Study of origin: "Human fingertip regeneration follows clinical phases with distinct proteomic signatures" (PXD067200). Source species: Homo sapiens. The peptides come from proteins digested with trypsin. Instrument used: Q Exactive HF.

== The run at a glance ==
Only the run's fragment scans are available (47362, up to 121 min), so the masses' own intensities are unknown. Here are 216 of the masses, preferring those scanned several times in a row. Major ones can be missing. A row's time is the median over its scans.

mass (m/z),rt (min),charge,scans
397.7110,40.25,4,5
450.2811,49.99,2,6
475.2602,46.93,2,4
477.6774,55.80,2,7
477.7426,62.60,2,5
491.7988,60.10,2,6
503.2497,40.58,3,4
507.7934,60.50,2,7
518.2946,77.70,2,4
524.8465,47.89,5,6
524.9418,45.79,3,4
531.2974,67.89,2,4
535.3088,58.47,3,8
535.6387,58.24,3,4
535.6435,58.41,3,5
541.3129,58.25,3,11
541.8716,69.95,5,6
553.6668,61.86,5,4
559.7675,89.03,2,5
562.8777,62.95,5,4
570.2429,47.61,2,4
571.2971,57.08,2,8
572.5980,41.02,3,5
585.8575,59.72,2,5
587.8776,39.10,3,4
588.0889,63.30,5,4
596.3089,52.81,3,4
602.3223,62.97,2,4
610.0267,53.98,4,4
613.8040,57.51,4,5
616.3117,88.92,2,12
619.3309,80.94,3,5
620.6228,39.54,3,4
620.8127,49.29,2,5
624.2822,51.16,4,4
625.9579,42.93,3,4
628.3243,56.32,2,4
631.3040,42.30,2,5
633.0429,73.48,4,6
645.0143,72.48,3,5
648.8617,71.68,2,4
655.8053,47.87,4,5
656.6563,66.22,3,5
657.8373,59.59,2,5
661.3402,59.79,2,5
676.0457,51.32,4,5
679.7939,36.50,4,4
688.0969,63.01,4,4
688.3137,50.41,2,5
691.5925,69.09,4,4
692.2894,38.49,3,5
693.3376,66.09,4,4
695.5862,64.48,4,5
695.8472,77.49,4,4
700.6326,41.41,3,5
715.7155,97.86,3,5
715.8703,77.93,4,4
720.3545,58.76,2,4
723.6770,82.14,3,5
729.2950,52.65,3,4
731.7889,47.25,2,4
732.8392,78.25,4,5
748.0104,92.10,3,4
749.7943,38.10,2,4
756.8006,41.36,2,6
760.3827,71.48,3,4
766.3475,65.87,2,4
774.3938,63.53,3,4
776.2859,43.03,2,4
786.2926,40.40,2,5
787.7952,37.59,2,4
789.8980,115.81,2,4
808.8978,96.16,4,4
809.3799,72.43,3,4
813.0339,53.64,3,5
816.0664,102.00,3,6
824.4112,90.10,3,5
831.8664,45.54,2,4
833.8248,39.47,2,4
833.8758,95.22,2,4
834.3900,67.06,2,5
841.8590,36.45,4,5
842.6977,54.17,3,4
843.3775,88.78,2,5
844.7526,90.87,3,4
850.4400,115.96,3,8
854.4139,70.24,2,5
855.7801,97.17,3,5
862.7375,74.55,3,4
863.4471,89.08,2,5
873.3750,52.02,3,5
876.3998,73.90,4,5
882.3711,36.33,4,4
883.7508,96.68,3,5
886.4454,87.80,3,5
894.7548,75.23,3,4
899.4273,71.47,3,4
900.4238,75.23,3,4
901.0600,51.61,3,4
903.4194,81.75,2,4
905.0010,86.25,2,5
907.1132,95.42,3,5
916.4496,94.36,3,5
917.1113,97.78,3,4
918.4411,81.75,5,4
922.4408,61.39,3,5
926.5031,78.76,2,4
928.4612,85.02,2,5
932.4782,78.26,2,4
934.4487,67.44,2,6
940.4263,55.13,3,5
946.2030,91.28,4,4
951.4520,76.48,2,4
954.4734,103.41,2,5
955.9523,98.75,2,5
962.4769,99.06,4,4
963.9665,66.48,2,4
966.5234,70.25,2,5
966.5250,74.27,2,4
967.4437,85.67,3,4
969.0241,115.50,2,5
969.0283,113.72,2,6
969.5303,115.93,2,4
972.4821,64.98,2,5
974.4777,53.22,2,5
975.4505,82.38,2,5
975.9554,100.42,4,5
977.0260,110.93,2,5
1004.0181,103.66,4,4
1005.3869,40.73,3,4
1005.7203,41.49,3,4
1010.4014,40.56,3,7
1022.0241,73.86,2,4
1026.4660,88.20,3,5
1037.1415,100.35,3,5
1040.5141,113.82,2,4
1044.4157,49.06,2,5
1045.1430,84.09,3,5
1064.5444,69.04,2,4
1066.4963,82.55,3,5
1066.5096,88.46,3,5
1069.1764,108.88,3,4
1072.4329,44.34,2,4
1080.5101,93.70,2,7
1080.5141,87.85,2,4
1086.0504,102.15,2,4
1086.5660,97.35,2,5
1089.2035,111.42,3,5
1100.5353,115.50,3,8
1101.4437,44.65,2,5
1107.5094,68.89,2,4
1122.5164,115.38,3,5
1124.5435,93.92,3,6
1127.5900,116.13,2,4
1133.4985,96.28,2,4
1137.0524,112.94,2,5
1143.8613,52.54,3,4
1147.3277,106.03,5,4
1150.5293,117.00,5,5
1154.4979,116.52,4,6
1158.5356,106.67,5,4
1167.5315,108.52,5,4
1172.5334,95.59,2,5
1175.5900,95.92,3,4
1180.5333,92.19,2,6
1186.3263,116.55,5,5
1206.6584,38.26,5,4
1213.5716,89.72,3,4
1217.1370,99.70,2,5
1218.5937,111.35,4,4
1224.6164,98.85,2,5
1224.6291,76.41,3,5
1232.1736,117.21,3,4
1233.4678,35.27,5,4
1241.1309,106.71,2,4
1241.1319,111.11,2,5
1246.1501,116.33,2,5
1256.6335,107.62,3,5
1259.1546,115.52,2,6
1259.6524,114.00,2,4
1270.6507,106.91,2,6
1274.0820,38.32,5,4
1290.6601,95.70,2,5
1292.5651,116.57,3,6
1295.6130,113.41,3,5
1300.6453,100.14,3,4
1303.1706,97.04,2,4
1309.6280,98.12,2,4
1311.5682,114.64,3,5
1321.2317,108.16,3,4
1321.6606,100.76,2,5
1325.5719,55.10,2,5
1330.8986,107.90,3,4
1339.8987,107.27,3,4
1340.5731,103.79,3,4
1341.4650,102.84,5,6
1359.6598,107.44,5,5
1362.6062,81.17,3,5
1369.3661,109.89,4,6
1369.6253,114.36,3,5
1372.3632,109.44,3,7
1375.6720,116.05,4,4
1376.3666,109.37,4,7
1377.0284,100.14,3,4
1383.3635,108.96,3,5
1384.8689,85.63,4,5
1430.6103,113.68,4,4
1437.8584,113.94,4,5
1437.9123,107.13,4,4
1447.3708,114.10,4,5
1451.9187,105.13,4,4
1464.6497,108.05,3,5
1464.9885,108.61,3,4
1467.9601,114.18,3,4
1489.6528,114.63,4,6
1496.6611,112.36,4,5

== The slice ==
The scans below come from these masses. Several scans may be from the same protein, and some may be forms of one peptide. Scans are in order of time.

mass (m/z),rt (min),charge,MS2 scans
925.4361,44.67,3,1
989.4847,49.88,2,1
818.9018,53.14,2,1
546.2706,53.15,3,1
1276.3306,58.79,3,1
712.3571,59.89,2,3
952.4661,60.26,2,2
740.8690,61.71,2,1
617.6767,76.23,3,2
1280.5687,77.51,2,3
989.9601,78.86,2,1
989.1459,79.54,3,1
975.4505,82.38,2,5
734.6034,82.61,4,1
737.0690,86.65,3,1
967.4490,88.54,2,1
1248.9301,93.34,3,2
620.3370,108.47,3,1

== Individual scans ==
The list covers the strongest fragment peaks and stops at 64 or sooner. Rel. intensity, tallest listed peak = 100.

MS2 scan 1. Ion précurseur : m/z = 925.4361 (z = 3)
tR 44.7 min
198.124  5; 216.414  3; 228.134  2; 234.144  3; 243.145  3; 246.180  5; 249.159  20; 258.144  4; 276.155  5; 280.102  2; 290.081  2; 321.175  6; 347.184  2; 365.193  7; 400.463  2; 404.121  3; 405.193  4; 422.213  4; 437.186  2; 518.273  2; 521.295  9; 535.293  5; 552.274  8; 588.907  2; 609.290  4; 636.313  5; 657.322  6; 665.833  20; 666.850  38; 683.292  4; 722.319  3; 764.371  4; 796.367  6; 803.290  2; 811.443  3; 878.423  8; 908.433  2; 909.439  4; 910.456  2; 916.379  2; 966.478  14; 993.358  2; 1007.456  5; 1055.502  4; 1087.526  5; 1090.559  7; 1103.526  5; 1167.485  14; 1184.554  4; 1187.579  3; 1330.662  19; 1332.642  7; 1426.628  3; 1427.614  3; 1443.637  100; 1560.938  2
Peak annotations: no assignments
Peptide matches: unknown

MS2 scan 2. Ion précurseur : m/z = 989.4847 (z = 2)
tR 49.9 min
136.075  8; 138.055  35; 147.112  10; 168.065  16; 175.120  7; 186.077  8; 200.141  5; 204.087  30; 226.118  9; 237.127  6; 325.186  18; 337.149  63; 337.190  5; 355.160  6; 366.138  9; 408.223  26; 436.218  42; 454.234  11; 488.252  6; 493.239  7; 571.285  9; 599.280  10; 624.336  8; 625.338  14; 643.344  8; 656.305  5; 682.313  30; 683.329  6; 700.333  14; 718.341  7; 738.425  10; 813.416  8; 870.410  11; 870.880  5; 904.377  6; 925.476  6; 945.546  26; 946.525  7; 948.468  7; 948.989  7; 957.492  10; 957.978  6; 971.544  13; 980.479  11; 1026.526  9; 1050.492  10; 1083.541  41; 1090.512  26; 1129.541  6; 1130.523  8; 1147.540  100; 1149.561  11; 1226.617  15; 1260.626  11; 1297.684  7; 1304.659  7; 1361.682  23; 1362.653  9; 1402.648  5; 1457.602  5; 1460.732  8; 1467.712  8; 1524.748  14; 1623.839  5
Peak annotations:
y1 +K	147.112
y8	1050.492
y9 +P	1147.540
y10 +L	1260.626
y11 +T	1361.682
y12 +Y	1524.748
b3 +EPQ	355.160
b4 +V	454.234
b6 +YT	718.341
y9-CH4SO	1083.541
y9-H2O	1129.541
y9-NH3	1130.523
y11-CH4SO	1297.684
y12-CH4SO	1460.732
b3-H2O	337.149
b4-H2O	436.218
b5-H2O	599.280
b6-H2O	700.333
b7-H2O	813.416
p-H2O^2	980.479
int PQ	226.118
int PQV	325.186
int PQVY	488.252
int PSRE(+57.02)E	656.305
immonium Y	136.075
Peptide matches:
1. EPQVYTLPPSRE(+57.02)EM(+15.99)TK, 20%
2. EPQVYTLPPSREE(+57.02)M(+15.99)TK, 20%
Protein: Immunoglobulin heavy constant gamma 2 (IGHG2, P01859) (or a close relative), if the peptide is right

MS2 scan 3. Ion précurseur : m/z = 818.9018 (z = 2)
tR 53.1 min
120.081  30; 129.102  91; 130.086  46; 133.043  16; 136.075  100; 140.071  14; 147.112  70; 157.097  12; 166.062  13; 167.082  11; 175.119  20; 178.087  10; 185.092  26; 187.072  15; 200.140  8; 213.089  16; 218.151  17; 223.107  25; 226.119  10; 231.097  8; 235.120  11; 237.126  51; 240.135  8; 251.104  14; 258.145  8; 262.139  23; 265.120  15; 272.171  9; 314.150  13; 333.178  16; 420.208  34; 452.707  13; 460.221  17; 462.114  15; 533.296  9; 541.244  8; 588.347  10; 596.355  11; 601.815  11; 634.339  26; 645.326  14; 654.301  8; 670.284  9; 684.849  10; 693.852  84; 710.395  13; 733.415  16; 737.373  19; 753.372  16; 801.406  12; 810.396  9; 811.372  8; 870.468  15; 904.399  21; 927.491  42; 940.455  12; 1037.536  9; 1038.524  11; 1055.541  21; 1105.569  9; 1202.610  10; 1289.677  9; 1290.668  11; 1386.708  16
Peak annotations:
y1 +K	147.112
y2 +D	262.139
y3 +A	333.178
y4 +S	420.208
y5 +I	533.296
y6 +T	634.339
y7 +V	733.415
y8 +H	870.468
y9 +G	927.491
y10 +Q	1055.541
y11 +F	1202.610
y11^2	601.815
y12^2 +S	645.326
y13 +P	1386.708
y13^2	693.852
y14^2 +S	737.373
b2 +YS	251.104
b8	904.399
b8^2	452.707
y1-H2O	129.102
y1-NH3	130.086
y10-H2O	1037.536
y10-NH3	1038.524
y13-H2O^2	684.849
a2	223.107
p-NH3^2	810.396
int SP-CO	157.097
int SP-H2O	167.082
int SP	185.092
int AD	187.072
int PSFQ	460.221
int PSFQGH	654.301
immonium F	120.081
immonium Y	136.075
Peptide matches:
1. YSPSFQGHVTISADK, 99%
Protein: Immunoglobulin heavy variable 5-10-1 (IGHV5-10-1, A0A0J9YXX1)

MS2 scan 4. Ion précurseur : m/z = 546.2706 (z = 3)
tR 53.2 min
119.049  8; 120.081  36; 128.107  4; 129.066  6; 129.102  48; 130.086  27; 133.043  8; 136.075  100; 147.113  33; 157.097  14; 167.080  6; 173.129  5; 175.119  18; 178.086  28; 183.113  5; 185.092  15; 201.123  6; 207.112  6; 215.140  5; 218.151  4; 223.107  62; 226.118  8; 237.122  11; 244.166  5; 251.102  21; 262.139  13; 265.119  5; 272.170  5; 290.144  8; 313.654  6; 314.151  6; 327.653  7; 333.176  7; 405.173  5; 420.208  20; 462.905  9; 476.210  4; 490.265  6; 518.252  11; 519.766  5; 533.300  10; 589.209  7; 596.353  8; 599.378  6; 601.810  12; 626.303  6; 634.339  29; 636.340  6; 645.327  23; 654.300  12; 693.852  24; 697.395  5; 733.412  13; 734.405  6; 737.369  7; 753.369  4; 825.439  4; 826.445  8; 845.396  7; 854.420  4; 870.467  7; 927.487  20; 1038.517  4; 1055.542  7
The same neutral mass as scan 3, at another charge and at about the same time. The peaks in common include that scan's y7, y8, y9, y10, y11^2, y12^2, y13^2 and y14^2.
Peak annotations:
y1 +K	147.113
y2 +D	262.139
y3 +A	333.176
y4 +S	420.208
y6 +TI	634.339
y7 +V	733.412
y8 +H	870.467
y9 +G	927.487
y10 +Q	1055.542
y11^2 +F	601.810
y12^2 +S	645.327
y13^2 +P	693.852
y13^3	462.905
y14^2 +S	737.369
b2 +YS	251.102
y1-H2O	129.102
y1-NH3	130.086
y10-NH3	1038.517
y10-NH3^2	519.766
a2	223.107
int SP-CO	157.097
int SP-H2O	167.080
int VT-CO	173.129
int VT-H2O	183.113
int SP	185.092
int VT	201.123
int TI	215.140
int PSFQGH	654.300
immonium F	120.081
immonium Y	136.075
Peptide matches:
1. YSPSFQGHVTISADK, 99%
Protein: Immunoglobulin heavy variable 5-10-1 (IGHV5-10-1, A0A0J9YXX1)

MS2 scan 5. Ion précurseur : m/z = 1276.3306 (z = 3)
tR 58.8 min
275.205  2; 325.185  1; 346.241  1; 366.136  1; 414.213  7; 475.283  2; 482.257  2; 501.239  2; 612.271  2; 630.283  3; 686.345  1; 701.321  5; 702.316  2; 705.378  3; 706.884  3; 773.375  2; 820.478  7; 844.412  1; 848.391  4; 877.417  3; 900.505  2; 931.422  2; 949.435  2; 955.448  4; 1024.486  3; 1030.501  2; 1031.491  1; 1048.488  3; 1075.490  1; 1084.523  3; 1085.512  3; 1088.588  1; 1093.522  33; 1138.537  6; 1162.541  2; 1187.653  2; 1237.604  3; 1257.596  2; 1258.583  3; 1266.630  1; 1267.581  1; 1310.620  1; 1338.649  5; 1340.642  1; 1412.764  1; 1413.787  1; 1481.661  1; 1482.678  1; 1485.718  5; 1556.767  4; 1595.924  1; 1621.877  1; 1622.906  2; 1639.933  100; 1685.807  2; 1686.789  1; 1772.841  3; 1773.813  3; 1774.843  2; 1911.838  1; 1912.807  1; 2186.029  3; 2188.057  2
Peak annotations:
y14	1639.933
y14^2	820.478
b20	2186.029
y12-H2O^2	705.378
y14-NH3	1622.906
y25-H2O^2	1413.787
Peptide matches:
1. NFPDPDTPPLTIFSSNDDIVLVQALELADEARRR isolated at M+2, 30%
2. TLQFGHMSVTVERQMIQETKGDTVAPGAEGLLNLR, 10%
Protein: Ubiquitin thioesterase OTU1 (YOD1, Q5VVQ6), if the peptide is right

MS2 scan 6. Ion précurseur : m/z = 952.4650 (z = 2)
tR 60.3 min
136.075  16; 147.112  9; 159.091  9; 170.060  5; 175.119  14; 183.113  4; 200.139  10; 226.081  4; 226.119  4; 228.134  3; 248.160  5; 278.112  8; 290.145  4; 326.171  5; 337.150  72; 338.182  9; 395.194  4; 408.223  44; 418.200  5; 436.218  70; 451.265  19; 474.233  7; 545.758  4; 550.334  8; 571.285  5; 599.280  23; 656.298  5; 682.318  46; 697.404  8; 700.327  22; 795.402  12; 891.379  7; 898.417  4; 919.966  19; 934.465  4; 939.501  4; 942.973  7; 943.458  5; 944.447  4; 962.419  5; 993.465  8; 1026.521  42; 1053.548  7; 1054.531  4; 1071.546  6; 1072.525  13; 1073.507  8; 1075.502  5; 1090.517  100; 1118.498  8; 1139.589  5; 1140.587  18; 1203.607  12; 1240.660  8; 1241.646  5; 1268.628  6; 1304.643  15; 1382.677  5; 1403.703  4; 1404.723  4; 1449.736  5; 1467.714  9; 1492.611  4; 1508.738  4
Peak annotations: no assignments
Peptide matches: unknown

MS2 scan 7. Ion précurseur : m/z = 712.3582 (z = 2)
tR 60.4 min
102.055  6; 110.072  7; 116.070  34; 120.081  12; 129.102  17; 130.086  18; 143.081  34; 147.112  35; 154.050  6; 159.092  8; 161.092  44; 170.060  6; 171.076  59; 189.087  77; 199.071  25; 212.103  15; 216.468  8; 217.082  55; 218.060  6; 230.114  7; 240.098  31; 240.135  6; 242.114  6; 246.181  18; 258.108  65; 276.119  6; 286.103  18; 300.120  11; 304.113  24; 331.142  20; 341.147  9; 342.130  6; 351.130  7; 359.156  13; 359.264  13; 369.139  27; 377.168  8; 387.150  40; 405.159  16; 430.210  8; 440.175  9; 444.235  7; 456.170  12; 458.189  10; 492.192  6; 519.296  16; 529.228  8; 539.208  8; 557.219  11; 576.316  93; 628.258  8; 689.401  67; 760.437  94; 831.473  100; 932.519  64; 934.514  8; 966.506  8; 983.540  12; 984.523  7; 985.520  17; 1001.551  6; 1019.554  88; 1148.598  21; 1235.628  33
Peak annotations:
y1 +K	147.112
y2 +V	246.181
y3 +L	359.264
y4 +C(+57.02)	519.296
y5 +G	576.316
y6 +L	689.401
y7 +A	760.437
y8 +A	831.473
y9 +T	932.519
y10 +S	1019.554
y11 +E	1148.598
y12 +S	1235.628
b2 +ST	189.087
b3 +S	276.119
b4 +E	405.159
b5 +S	492.192
y1-H2O	129.102
y1-NH3	130.086
y10-H2O	1001.551
b2-H2O	171.076
b3-H2O	258.108
b4-H2O	387.150
a2	161.092
a4	377.168
int AA	143.081
int SE-H2O	199.071
int SE	217.082
int GC(+57.02)	218.060
int SES-H2O	286.103
int SES	304.113
int LGC(+57.02)	331.142
int GC(+57.02)LV	430.210
immonium E	102.055
Peptide matches:
1. STSESTAALGC(+57.02)LVK, 99%
Protein: Immunoglobulin heavy constant gamma 2 (IGHG2, P01859) (or a close relative)

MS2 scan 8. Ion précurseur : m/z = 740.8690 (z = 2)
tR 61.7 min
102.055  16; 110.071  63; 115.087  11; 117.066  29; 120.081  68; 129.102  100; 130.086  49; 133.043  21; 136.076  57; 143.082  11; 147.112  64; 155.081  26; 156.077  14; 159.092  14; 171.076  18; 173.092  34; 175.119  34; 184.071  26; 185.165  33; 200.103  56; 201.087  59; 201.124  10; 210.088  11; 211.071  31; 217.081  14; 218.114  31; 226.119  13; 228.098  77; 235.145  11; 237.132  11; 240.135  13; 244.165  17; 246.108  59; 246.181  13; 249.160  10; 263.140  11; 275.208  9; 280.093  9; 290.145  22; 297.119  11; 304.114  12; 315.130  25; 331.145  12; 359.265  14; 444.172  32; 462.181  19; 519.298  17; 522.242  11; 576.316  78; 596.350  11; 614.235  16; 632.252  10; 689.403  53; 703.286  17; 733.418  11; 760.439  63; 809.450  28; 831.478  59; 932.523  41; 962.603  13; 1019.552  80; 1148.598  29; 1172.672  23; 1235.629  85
Against scan 7, this peptide measures about 57.02 Da heavier. Recurring here: that scan's y5, y6, y7, y8, y9, y10, y11 and y12. Moved by the same mass: that scan's b2 to 246.108, b4 to 462.181.
Peak annotations:
y1 +K	147.112
y2 +V	246.181
y3 +L	359.265
y4 +C(+57.02)	519.298
y5 +G	576.316
y6 +L	689.403
y7 +A	760.439
y8 +A	831.478
y9 +T	932.523
y10 +S	1019.552
y11 +E	1148.598
y12 +S	1235.629
b2 +(+57.02)-ST	246.108
b4 +SE	462.181
y1-H2O	129.102
y1-NH3	130.086
b2-H2O	228.098
b3-H2O	315.130
b4-H2O	444.172
b6-H2O	632.252
b7-H2O	703.286
a1	117.066
a2	218.114
int AA-CO	115.087
int AA	143.082
int TA-H2O	155.081
int TA	173.092
int SE	217.081
int SES	304.114
int LGC(+57.02)	331.145
immonium E	102.055
immonium C(cam)	133.043
Peptide matches:
1. (+57.02)-STSESTAALGC(+57.02)LVK, 65%
Protein: Immunoglobulin heavy constant gamma 2 (IGHG2, P01859) (or a close relative), if the peptide is right

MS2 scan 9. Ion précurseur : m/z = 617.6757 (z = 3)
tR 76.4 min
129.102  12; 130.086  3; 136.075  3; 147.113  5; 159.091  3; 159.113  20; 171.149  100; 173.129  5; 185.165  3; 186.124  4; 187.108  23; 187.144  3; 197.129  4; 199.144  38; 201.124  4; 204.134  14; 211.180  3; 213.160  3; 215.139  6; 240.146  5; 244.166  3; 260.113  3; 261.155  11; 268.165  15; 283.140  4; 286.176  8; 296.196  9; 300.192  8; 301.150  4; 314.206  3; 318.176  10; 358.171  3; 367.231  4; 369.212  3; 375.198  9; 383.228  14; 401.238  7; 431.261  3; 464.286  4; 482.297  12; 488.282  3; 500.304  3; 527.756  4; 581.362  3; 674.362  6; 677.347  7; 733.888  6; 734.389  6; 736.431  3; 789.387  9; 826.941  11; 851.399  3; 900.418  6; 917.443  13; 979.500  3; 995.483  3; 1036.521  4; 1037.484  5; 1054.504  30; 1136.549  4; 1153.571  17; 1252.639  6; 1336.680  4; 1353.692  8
Peak annotations:
y1 +K(+57.02)	204.134
y2 +G	261.155
y3 +N	375.198
y4 +L	488.282
y5 +W	674.362
y6 +D	789.387
y7 +Q	917.443
y8 +H	1054.504
y8^2	527.756
y9 +V	1153.571
y10 +V	1252.639
y11 +T	1353.692
y11^2	677.347
y12^2 +L	733.888
y14^2 +SV	826.941
b2 +VV	199.144
b3 +S	286.176
y1-H2O	186.124
y1-NH3	187.108
y3-NH3	358.171
y7-NH3	900.418
y8-NH3	1037.484
y9-NH3	1136.549
b3-H2O	268.165
b4-H2O	367.231
b6-H2O	581.362
a2	171.149
int TV-CO	173.129
int VL-CO	185.165
int LT-CO	187.144
int LT-H2O	197.129
int TV	201.124
int VL	213.160
int LT	215.139
int VLT-H2O	296.196
int SVL	300.192
int VLT	314.206
int SVLT	401.238
immonium W	159.091
y12^2 iso1	734.389
Peptide matches:
1. VVSVLTVVHQDWLNGK(+57.02), 20%
2. VVSVLTVVHQD(+57.02)WLNGK, 15%
Protein: Immunoglobulin heavy constant gamma 2 (IGHG2, P01859), if the peptide is right

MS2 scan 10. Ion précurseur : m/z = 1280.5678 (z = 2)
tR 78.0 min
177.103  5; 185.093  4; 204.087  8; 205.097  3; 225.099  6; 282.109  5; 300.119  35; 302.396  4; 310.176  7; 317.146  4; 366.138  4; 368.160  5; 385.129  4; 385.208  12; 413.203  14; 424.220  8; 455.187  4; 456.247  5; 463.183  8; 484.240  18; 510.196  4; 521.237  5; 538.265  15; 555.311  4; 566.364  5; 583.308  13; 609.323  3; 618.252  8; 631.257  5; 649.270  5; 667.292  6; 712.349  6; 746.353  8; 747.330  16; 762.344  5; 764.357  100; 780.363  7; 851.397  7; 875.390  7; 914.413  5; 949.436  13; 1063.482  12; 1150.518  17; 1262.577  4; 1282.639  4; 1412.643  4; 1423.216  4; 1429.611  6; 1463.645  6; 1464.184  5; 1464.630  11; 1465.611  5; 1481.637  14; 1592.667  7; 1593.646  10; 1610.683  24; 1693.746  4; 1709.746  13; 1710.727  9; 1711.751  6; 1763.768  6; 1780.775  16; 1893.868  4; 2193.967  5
Peak annotations:
y2 +YK	310.176
y3 +N	424.220
y4 +N	538.265
y6 +PE	764.357
y8 +GQ	949.436
y9 +N	1063.482
y10 +S	1150.518
y14	1693.746
y15 +S	1780.775
y16 +I	1893.868
b2 +GF	205.097
b3 +Y	368.160
b7	780.363
y4-NH3	521.237
y6-H2O	746.353
y6-NH3	747.330
y7-NH3	875.390
y15-NH3	1763.768
b7-H2O	762.344
a2	177.103
int PS	185.093
int PSD-H2O	282.109
int PSD	300.119
int PSDI	413.203
int PENN	455.187
int YPSD	463.183
int PENNY	618.252
Peptide matches:
1. GFYPSDISVEWESNGQPENNYK, 99%
Protein: Immunoglobulin heavy constant gamma 2 (IGHG2, P01859)

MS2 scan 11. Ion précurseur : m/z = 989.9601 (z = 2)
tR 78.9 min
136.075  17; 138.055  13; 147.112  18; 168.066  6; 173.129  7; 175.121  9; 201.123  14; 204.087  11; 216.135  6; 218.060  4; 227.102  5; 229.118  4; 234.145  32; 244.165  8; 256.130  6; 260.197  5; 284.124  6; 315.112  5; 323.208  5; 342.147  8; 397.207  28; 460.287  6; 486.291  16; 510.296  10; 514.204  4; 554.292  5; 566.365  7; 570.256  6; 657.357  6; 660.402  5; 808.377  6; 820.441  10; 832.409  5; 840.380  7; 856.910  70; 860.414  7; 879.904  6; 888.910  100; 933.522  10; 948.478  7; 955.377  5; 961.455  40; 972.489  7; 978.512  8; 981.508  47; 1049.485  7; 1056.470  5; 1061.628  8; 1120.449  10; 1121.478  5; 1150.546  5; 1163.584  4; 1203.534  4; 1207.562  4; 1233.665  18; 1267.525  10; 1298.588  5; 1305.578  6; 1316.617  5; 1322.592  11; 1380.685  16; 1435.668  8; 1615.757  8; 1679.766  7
Peak annotations:
y1 +K	147.112
y2 +S	234.145
y4 +LY	510.296
y5 +F	657.357
y8 +GSF	948.478
y10 +SD(+57.02)	1207.562
y11 +D	1322.592
y12 +L	1435.668
y14 +PM(+15.99)	1679.766
y14^2	840.380
y15^2 +P	888.910
b4	397.207
y2-H2O	216.135
y11-NH3	1305.578
y14-CH4SO	1615.757
y15-CH4SO^2	856.910
y15-H2O^2	879.904
int PPM(+15.99)	342.147
int PPM(+15.99)LD	570.256
immonium Y	136.075
Peptide matches:
1. TTPPM(+15.99)LDSD(+57.02)GSFFLYSK, 45%
2. TTPPM(+15.99)LD(+57.02)SDGSFFLYSK, 25%
Protein: Immunoglobulin heavy constant gamma 2 (IGHG2, P01859) (or a close relative), if the peptide is right

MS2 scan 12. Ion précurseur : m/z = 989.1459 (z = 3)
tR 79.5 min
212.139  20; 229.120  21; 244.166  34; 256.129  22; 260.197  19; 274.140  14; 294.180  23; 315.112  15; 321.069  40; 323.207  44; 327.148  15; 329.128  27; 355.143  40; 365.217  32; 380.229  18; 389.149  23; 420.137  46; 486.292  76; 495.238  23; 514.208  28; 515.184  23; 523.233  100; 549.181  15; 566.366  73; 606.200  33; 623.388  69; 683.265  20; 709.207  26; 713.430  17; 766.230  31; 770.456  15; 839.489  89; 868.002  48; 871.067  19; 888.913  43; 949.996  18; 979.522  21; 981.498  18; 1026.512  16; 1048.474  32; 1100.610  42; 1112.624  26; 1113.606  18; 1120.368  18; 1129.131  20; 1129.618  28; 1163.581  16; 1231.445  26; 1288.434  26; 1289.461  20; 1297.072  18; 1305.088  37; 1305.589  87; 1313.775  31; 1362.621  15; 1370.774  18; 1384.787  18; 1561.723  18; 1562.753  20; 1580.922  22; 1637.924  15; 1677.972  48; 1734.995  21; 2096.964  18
Peak annotations:
y2 +PK	244.166
y5 +PPK	566.366
y6 +F	713.430
y12	1313.775
y13 +A	1384.787
y15 +PV	1580.922
y16 +P	1677.972
y16^2	839.489
y21^2	1100.610
b2 +C(+57.02)C(+57.02)	321.069
b3 +V	420.137
b4 +E(+57.02)	606.200
b5 +C(+57.02)	766.230
b8 +PPC(+57.02)	1120.368
int PPV	294.180
int PPK	323.207
int C(+57.02)PA	329.128
int C(+57.02)PP	355.143
int APPV	365.217
int PPC(+57.02)PA	523.233
Peptide matches:
1. C(+57.02)C(+57.02)VE(+57.02)C(+57.02)PPC(+57.02)PAPPVAGPSVFLFPPKPK, 40%
Protein: Immunoglobulin heavy constant gamma 2 (IGHG2, P01859), if the peptide is right

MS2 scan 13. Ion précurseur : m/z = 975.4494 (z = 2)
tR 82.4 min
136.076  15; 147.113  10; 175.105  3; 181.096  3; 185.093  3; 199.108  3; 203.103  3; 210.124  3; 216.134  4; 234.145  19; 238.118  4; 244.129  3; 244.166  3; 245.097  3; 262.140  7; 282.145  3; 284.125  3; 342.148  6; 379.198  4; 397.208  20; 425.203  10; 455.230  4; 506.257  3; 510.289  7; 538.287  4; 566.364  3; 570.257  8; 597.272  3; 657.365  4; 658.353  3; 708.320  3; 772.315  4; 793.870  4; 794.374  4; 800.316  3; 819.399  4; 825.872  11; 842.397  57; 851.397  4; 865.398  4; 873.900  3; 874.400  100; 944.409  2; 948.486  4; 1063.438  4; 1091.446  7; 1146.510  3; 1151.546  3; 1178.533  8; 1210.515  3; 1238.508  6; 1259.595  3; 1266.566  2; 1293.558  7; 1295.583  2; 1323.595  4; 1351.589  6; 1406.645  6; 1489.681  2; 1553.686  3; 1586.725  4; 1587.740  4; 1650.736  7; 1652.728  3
Peak annotations:
y1 +K	147.113
y2 +S	234.145
y4 +LY	510.289
y5 +F	657.365
y8 +GSF	948.486
y10 +S(+27.99)D	1178.533
y11 +D	1293.558
y12 +L	1406.645
y14 +PM(+15.99)	1650.736
y14^2	825.872
y15^2 +P	874.400
b2 +TT	203.103
b4 +PP	397.208
b14	1553.686
y2-H2O	216.134
y13-CH4SO	1489.681
y14-CH4SO^2	793.870
y15-CH4SO^2	842.397
y15-H2O^2	865.398
b2-H2O	185.093
b3-H2O	282.145
b4-H2O	379.198
a2	175.105
int TP-H2O	181.096
int TP	199.108
int PM(+15.99)	245.097
int PPM(+15.99)	342.148
int PPM(+15.99)L	455.230
int PPM(+15.99)LD	570.257
immonium Y	136.076
y14-CH4SO^2 iso1	794.374
Peptide matches:
1. TTPPM(+15.99)LDS(+27.99)DGSFFLYSK, 85%
Protein: Immunoglobulin heavy constant gamma 2 (IGHG2, P01859) (or a close relative)

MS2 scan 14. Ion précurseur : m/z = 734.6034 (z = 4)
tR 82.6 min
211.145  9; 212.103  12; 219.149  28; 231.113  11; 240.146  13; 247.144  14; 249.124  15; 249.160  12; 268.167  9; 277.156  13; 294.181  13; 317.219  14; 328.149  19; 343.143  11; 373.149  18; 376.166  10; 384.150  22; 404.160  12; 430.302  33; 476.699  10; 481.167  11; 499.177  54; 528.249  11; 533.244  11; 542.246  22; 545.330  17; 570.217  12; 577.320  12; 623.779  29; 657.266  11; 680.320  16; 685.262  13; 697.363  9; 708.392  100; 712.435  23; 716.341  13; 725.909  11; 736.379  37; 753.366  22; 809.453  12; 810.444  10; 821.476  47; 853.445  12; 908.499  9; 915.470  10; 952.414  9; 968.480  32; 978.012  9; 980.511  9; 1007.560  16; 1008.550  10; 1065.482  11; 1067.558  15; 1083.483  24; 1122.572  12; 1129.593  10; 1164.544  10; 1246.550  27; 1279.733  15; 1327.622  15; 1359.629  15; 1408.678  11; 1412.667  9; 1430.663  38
Peak annotations:
y3 +GIK	317.219
y4 +L	430.302
y5 +D	545.330
y6 +Y	708.392
y7 +I	821.476
y8 +W	1007.560
y9 +D	1122.572
y13	1408.678
y14^2 +P	753.366
b10	1083.483
b10^2	542.246
b11 +Y	1246.550
b11^2	623.779
b12 +L	1359.629
b12^2	680.320
b13 +A	1430.663
y25-NH3^2	1327.622
b9-H2O^2	476.699
b10-H2O	1065.482
b10-H2O^2	533.244
b13-H2O	1412.667
int PGG	212.103
int LY-CO	249.160
int LY	277.156
int PGGGD	384.150
int PGGGDD	499.177
Peptide matches:
1. YTHGHGSETLYLAPGGGDDWIYDLGIK, 90%
Protein: Carboxypeptidase B2 (CPB2, Q96IY4)

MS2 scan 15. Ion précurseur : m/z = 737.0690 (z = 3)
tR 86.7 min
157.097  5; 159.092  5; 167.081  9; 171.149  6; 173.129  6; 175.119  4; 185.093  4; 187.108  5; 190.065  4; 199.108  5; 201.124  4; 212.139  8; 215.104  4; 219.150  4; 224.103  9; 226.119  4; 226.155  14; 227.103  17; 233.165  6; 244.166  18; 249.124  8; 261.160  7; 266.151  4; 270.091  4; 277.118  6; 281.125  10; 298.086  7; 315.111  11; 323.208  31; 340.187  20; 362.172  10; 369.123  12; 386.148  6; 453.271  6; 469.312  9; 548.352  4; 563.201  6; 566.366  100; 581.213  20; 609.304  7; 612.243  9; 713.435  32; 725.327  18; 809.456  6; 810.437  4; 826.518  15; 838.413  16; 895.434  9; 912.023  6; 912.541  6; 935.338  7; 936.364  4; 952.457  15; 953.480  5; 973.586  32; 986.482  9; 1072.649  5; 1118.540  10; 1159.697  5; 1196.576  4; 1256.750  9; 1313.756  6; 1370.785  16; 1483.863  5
Peak annotations:
y2 +PK	244.166
y4 +PK	469.312
y5 +P	566.366
y6 +F	713.435
y7 +I	826.518
y8 +F	973.586
y9 +V	1072.649
y10 +S	1159.697
y11 +P	1256.750
y12 +G	1313.756
y13 +G	1370.785
y14 +L	1483.863
y2-H2O	226.155
int PPK	323.208
Peptide matches:
1. SC(+57.02)PPGNILGGPSVFIFPPKPK, 98%

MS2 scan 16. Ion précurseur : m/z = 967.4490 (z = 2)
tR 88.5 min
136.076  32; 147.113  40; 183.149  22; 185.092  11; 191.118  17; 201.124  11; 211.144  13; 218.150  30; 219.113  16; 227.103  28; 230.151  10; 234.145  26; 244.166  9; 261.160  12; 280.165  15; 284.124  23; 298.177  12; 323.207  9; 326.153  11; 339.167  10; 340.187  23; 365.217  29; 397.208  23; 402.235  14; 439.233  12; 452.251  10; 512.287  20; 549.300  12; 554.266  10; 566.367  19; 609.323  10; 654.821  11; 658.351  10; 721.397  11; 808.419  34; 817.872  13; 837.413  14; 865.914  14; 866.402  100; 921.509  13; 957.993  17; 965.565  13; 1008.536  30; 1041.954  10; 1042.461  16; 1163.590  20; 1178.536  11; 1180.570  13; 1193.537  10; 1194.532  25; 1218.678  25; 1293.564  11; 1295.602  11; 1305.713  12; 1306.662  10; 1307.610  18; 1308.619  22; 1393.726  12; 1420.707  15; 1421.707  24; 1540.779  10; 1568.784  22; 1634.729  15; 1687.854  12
Peak annotations:
y1 +K	147.113
y2 +S	234.145
y10	1178.536
y11 +D	1293.564
y14 +PML	1634.729
y14^2	817.872
y15^2 +P	866.402
b4	397.208
b2-H2O	185.092
int PPM	326.153
int PPMLD	554.266
immonium Y	136.076
Peptide matches:
1. TTPPMLDSDGS(+27.99)FFLYSK, 20%
2. TTPPMLDS(+27.99)DGSFFLYSK, 20%
Protein: Immunoglobulin heavy constant gamma 2 (IGHG2, P01859) (or a close relative), if the peptide is right

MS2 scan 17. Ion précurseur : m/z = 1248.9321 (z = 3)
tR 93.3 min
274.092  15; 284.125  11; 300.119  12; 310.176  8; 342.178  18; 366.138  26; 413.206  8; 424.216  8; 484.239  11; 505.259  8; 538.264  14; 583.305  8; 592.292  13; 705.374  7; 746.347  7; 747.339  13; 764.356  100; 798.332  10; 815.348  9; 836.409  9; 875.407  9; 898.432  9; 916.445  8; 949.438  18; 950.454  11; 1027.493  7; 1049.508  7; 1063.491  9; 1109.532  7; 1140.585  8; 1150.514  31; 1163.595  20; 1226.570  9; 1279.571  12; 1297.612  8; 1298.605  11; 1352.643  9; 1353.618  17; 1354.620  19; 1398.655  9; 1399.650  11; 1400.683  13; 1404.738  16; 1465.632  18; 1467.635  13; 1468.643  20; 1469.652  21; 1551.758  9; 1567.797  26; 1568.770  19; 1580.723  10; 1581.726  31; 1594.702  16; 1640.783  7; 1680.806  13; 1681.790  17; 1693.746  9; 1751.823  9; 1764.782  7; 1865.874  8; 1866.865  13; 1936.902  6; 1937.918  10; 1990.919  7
Peak annotations:
y2 +YK	310.176
y3 +N	424.216
y4 +N	538.264
y6 +PE	764.356
y8 +GQ	949.438
y9 +N	1063.491
y10 +S	1150.514
y11 +E	1279.571
y12 +W	1465.632
y13 +E	1594.702
y14 +V	1693.746
y26^2	1551.758
y30^2	1751.823
b3 +NQV	342.178
b8	916.445
b20^2	1140.585
b24^2	1398.655
y6-H2O	746.347
y6-NH3	747.339
b8-H2O	898.432
int PSD	300.119
int PSDI	413.206
Peptide matches:
1. NQVSLTC(+57.02)LVK(+42.05)GFYPSDISVEWESNGQPENNYK, 35%
Protein: Immunoglobulin heavy constant gamma 2 (IGHG2, P01859), if the peptide is right

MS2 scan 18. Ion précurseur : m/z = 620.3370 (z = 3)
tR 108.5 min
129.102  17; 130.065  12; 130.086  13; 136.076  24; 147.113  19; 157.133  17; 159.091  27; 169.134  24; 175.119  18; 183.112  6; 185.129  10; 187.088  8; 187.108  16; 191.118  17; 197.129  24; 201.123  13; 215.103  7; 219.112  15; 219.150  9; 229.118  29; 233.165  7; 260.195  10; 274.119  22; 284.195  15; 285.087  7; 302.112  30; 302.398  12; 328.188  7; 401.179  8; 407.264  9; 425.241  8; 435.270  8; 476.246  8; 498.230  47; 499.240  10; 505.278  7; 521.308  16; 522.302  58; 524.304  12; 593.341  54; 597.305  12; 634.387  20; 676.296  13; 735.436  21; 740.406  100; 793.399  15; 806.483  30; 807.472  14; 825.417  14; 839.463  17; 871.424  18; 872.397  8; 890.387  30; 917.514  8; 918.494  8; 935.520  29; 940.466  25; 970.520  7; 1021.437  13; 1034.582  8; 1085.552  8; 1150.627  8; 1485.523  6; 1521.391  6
Peak annotations:
y1 +K	147.113
y2 +L	260.195
y3 +F	407.264
y4 +N	521.308
y5 +L	634.387
y6 +T	735.436
y7 +A	806.483
y8 +E	935.520
y9 +V	1034.582
b2 +LD	229.118
b3 +V	328.188
b4 +P	425.241
b5 +V	524.304
b7 +WD	825.417
y1-H2O	129.102
y1-NH3	130.086
y8-H2O	917.514
y8-NH3	918.494
a2	201.123
int VWD	401.179
int PVWDV	597.305
immonium W	159.091
Peptide matches:
1. LDVPVWDVEATLNFLK, 99%
Protein: Sulfhydryl oxidase 1 (QSOX1, O00391)
Likely co-fragmented peptide: FGVEQDVDMVFASFIR (3+, m/z 620.64): y1 175.119, y3 435.270, y4 522.302, y5 593.341, b6 676.296, y6 740.406, b8 890.387, y8 970.520

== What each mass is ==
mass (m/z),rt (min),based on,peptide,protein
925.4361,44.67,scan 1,unknown,-
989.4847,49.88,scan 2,EPQVYTLPPSRE(+57.02)EM(+15.99)TK (only a guess),"IGHG2 (or a close relative), if the peptide is right"
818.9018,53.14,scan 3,YSPSFQGHVTISADK,IGHV5-10-1
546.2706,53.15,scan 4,YSPSFQGHVTISADK,IGHV5-10-1
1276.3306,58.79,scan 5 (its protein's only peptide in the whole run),NFPDPDTPPLTIFSSNDDIVLVQALELADEARRR isolated at M+2 (only a guess),"YOD1, if the peptide is right (rests on one peptide)"
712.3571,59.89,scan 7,STSESTAALGC(+57.02)LVK,IGHG2 (or a close relative)
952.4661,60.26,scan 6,unknown,-
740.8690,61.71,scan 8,(+57.02)-STSESTAALGC(+57.02)LVK (uncertain),"IGHG2 (or a close relative), if the peptide is right"
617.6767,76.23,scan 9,VVSVLTVVHQDWLNGK(+57.02) (only a guess),"IGHG2, if the peptide is right"
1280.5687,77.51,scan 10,GFYPSDISVEWESNGQPENNYK,IGHG2
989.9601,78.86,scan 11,TTPPM(+15.99)LDSD(+57.02)GSFFLYSK (only a guess),"IGHG2 (or a close relative), if the peptide is right"
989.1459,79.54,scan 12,C(+57.02)C(+57.02)VE(+57.02)C(+57.02)PPC(+57.02)PAPPVAGPSVFLFPPKPK (only a guess),"IGHG2, if the peptide is right"
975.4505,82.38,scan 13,TTPPM(+15.99)LDS(+27.99)DGSFFLYSK,IGHG2 (or a close relative)
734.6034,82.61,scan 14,YTHGHGSETLYLAPGGGDDWIYDLGIK,CPB2
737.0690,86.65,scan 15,SC(+57.02)PPGNILGGPSVFIFPPKPK,-
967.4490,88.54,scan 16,TTPPMLDSDGS(+27.99)FFLYSK (only a guess),"IGHG2 (or a close relative), if the peptide is right"
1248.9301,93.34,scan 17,NQVSLTC(+57.02)LVK(+42.05)GFYPSDISVEWESNGQPENNYK (only a guess),"IGHG2, if the peptide is right"
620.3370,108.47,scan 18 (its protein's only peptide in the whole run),LDVPVWDVEATLNFLK,QSOX1 (rests on one peptide)

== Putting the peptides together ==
- Scans 7, 10 and 13: 3 peptides of Immunoglobulin heavy constant gamma 2 (IGHG2, P01859). These scans cover residues 17-30 and 250-288 of its 395 residues. 2 of the peptides could also come from a close relative. Scans 2, 8, 9, 11, 12, 16 and 17 may belong here too.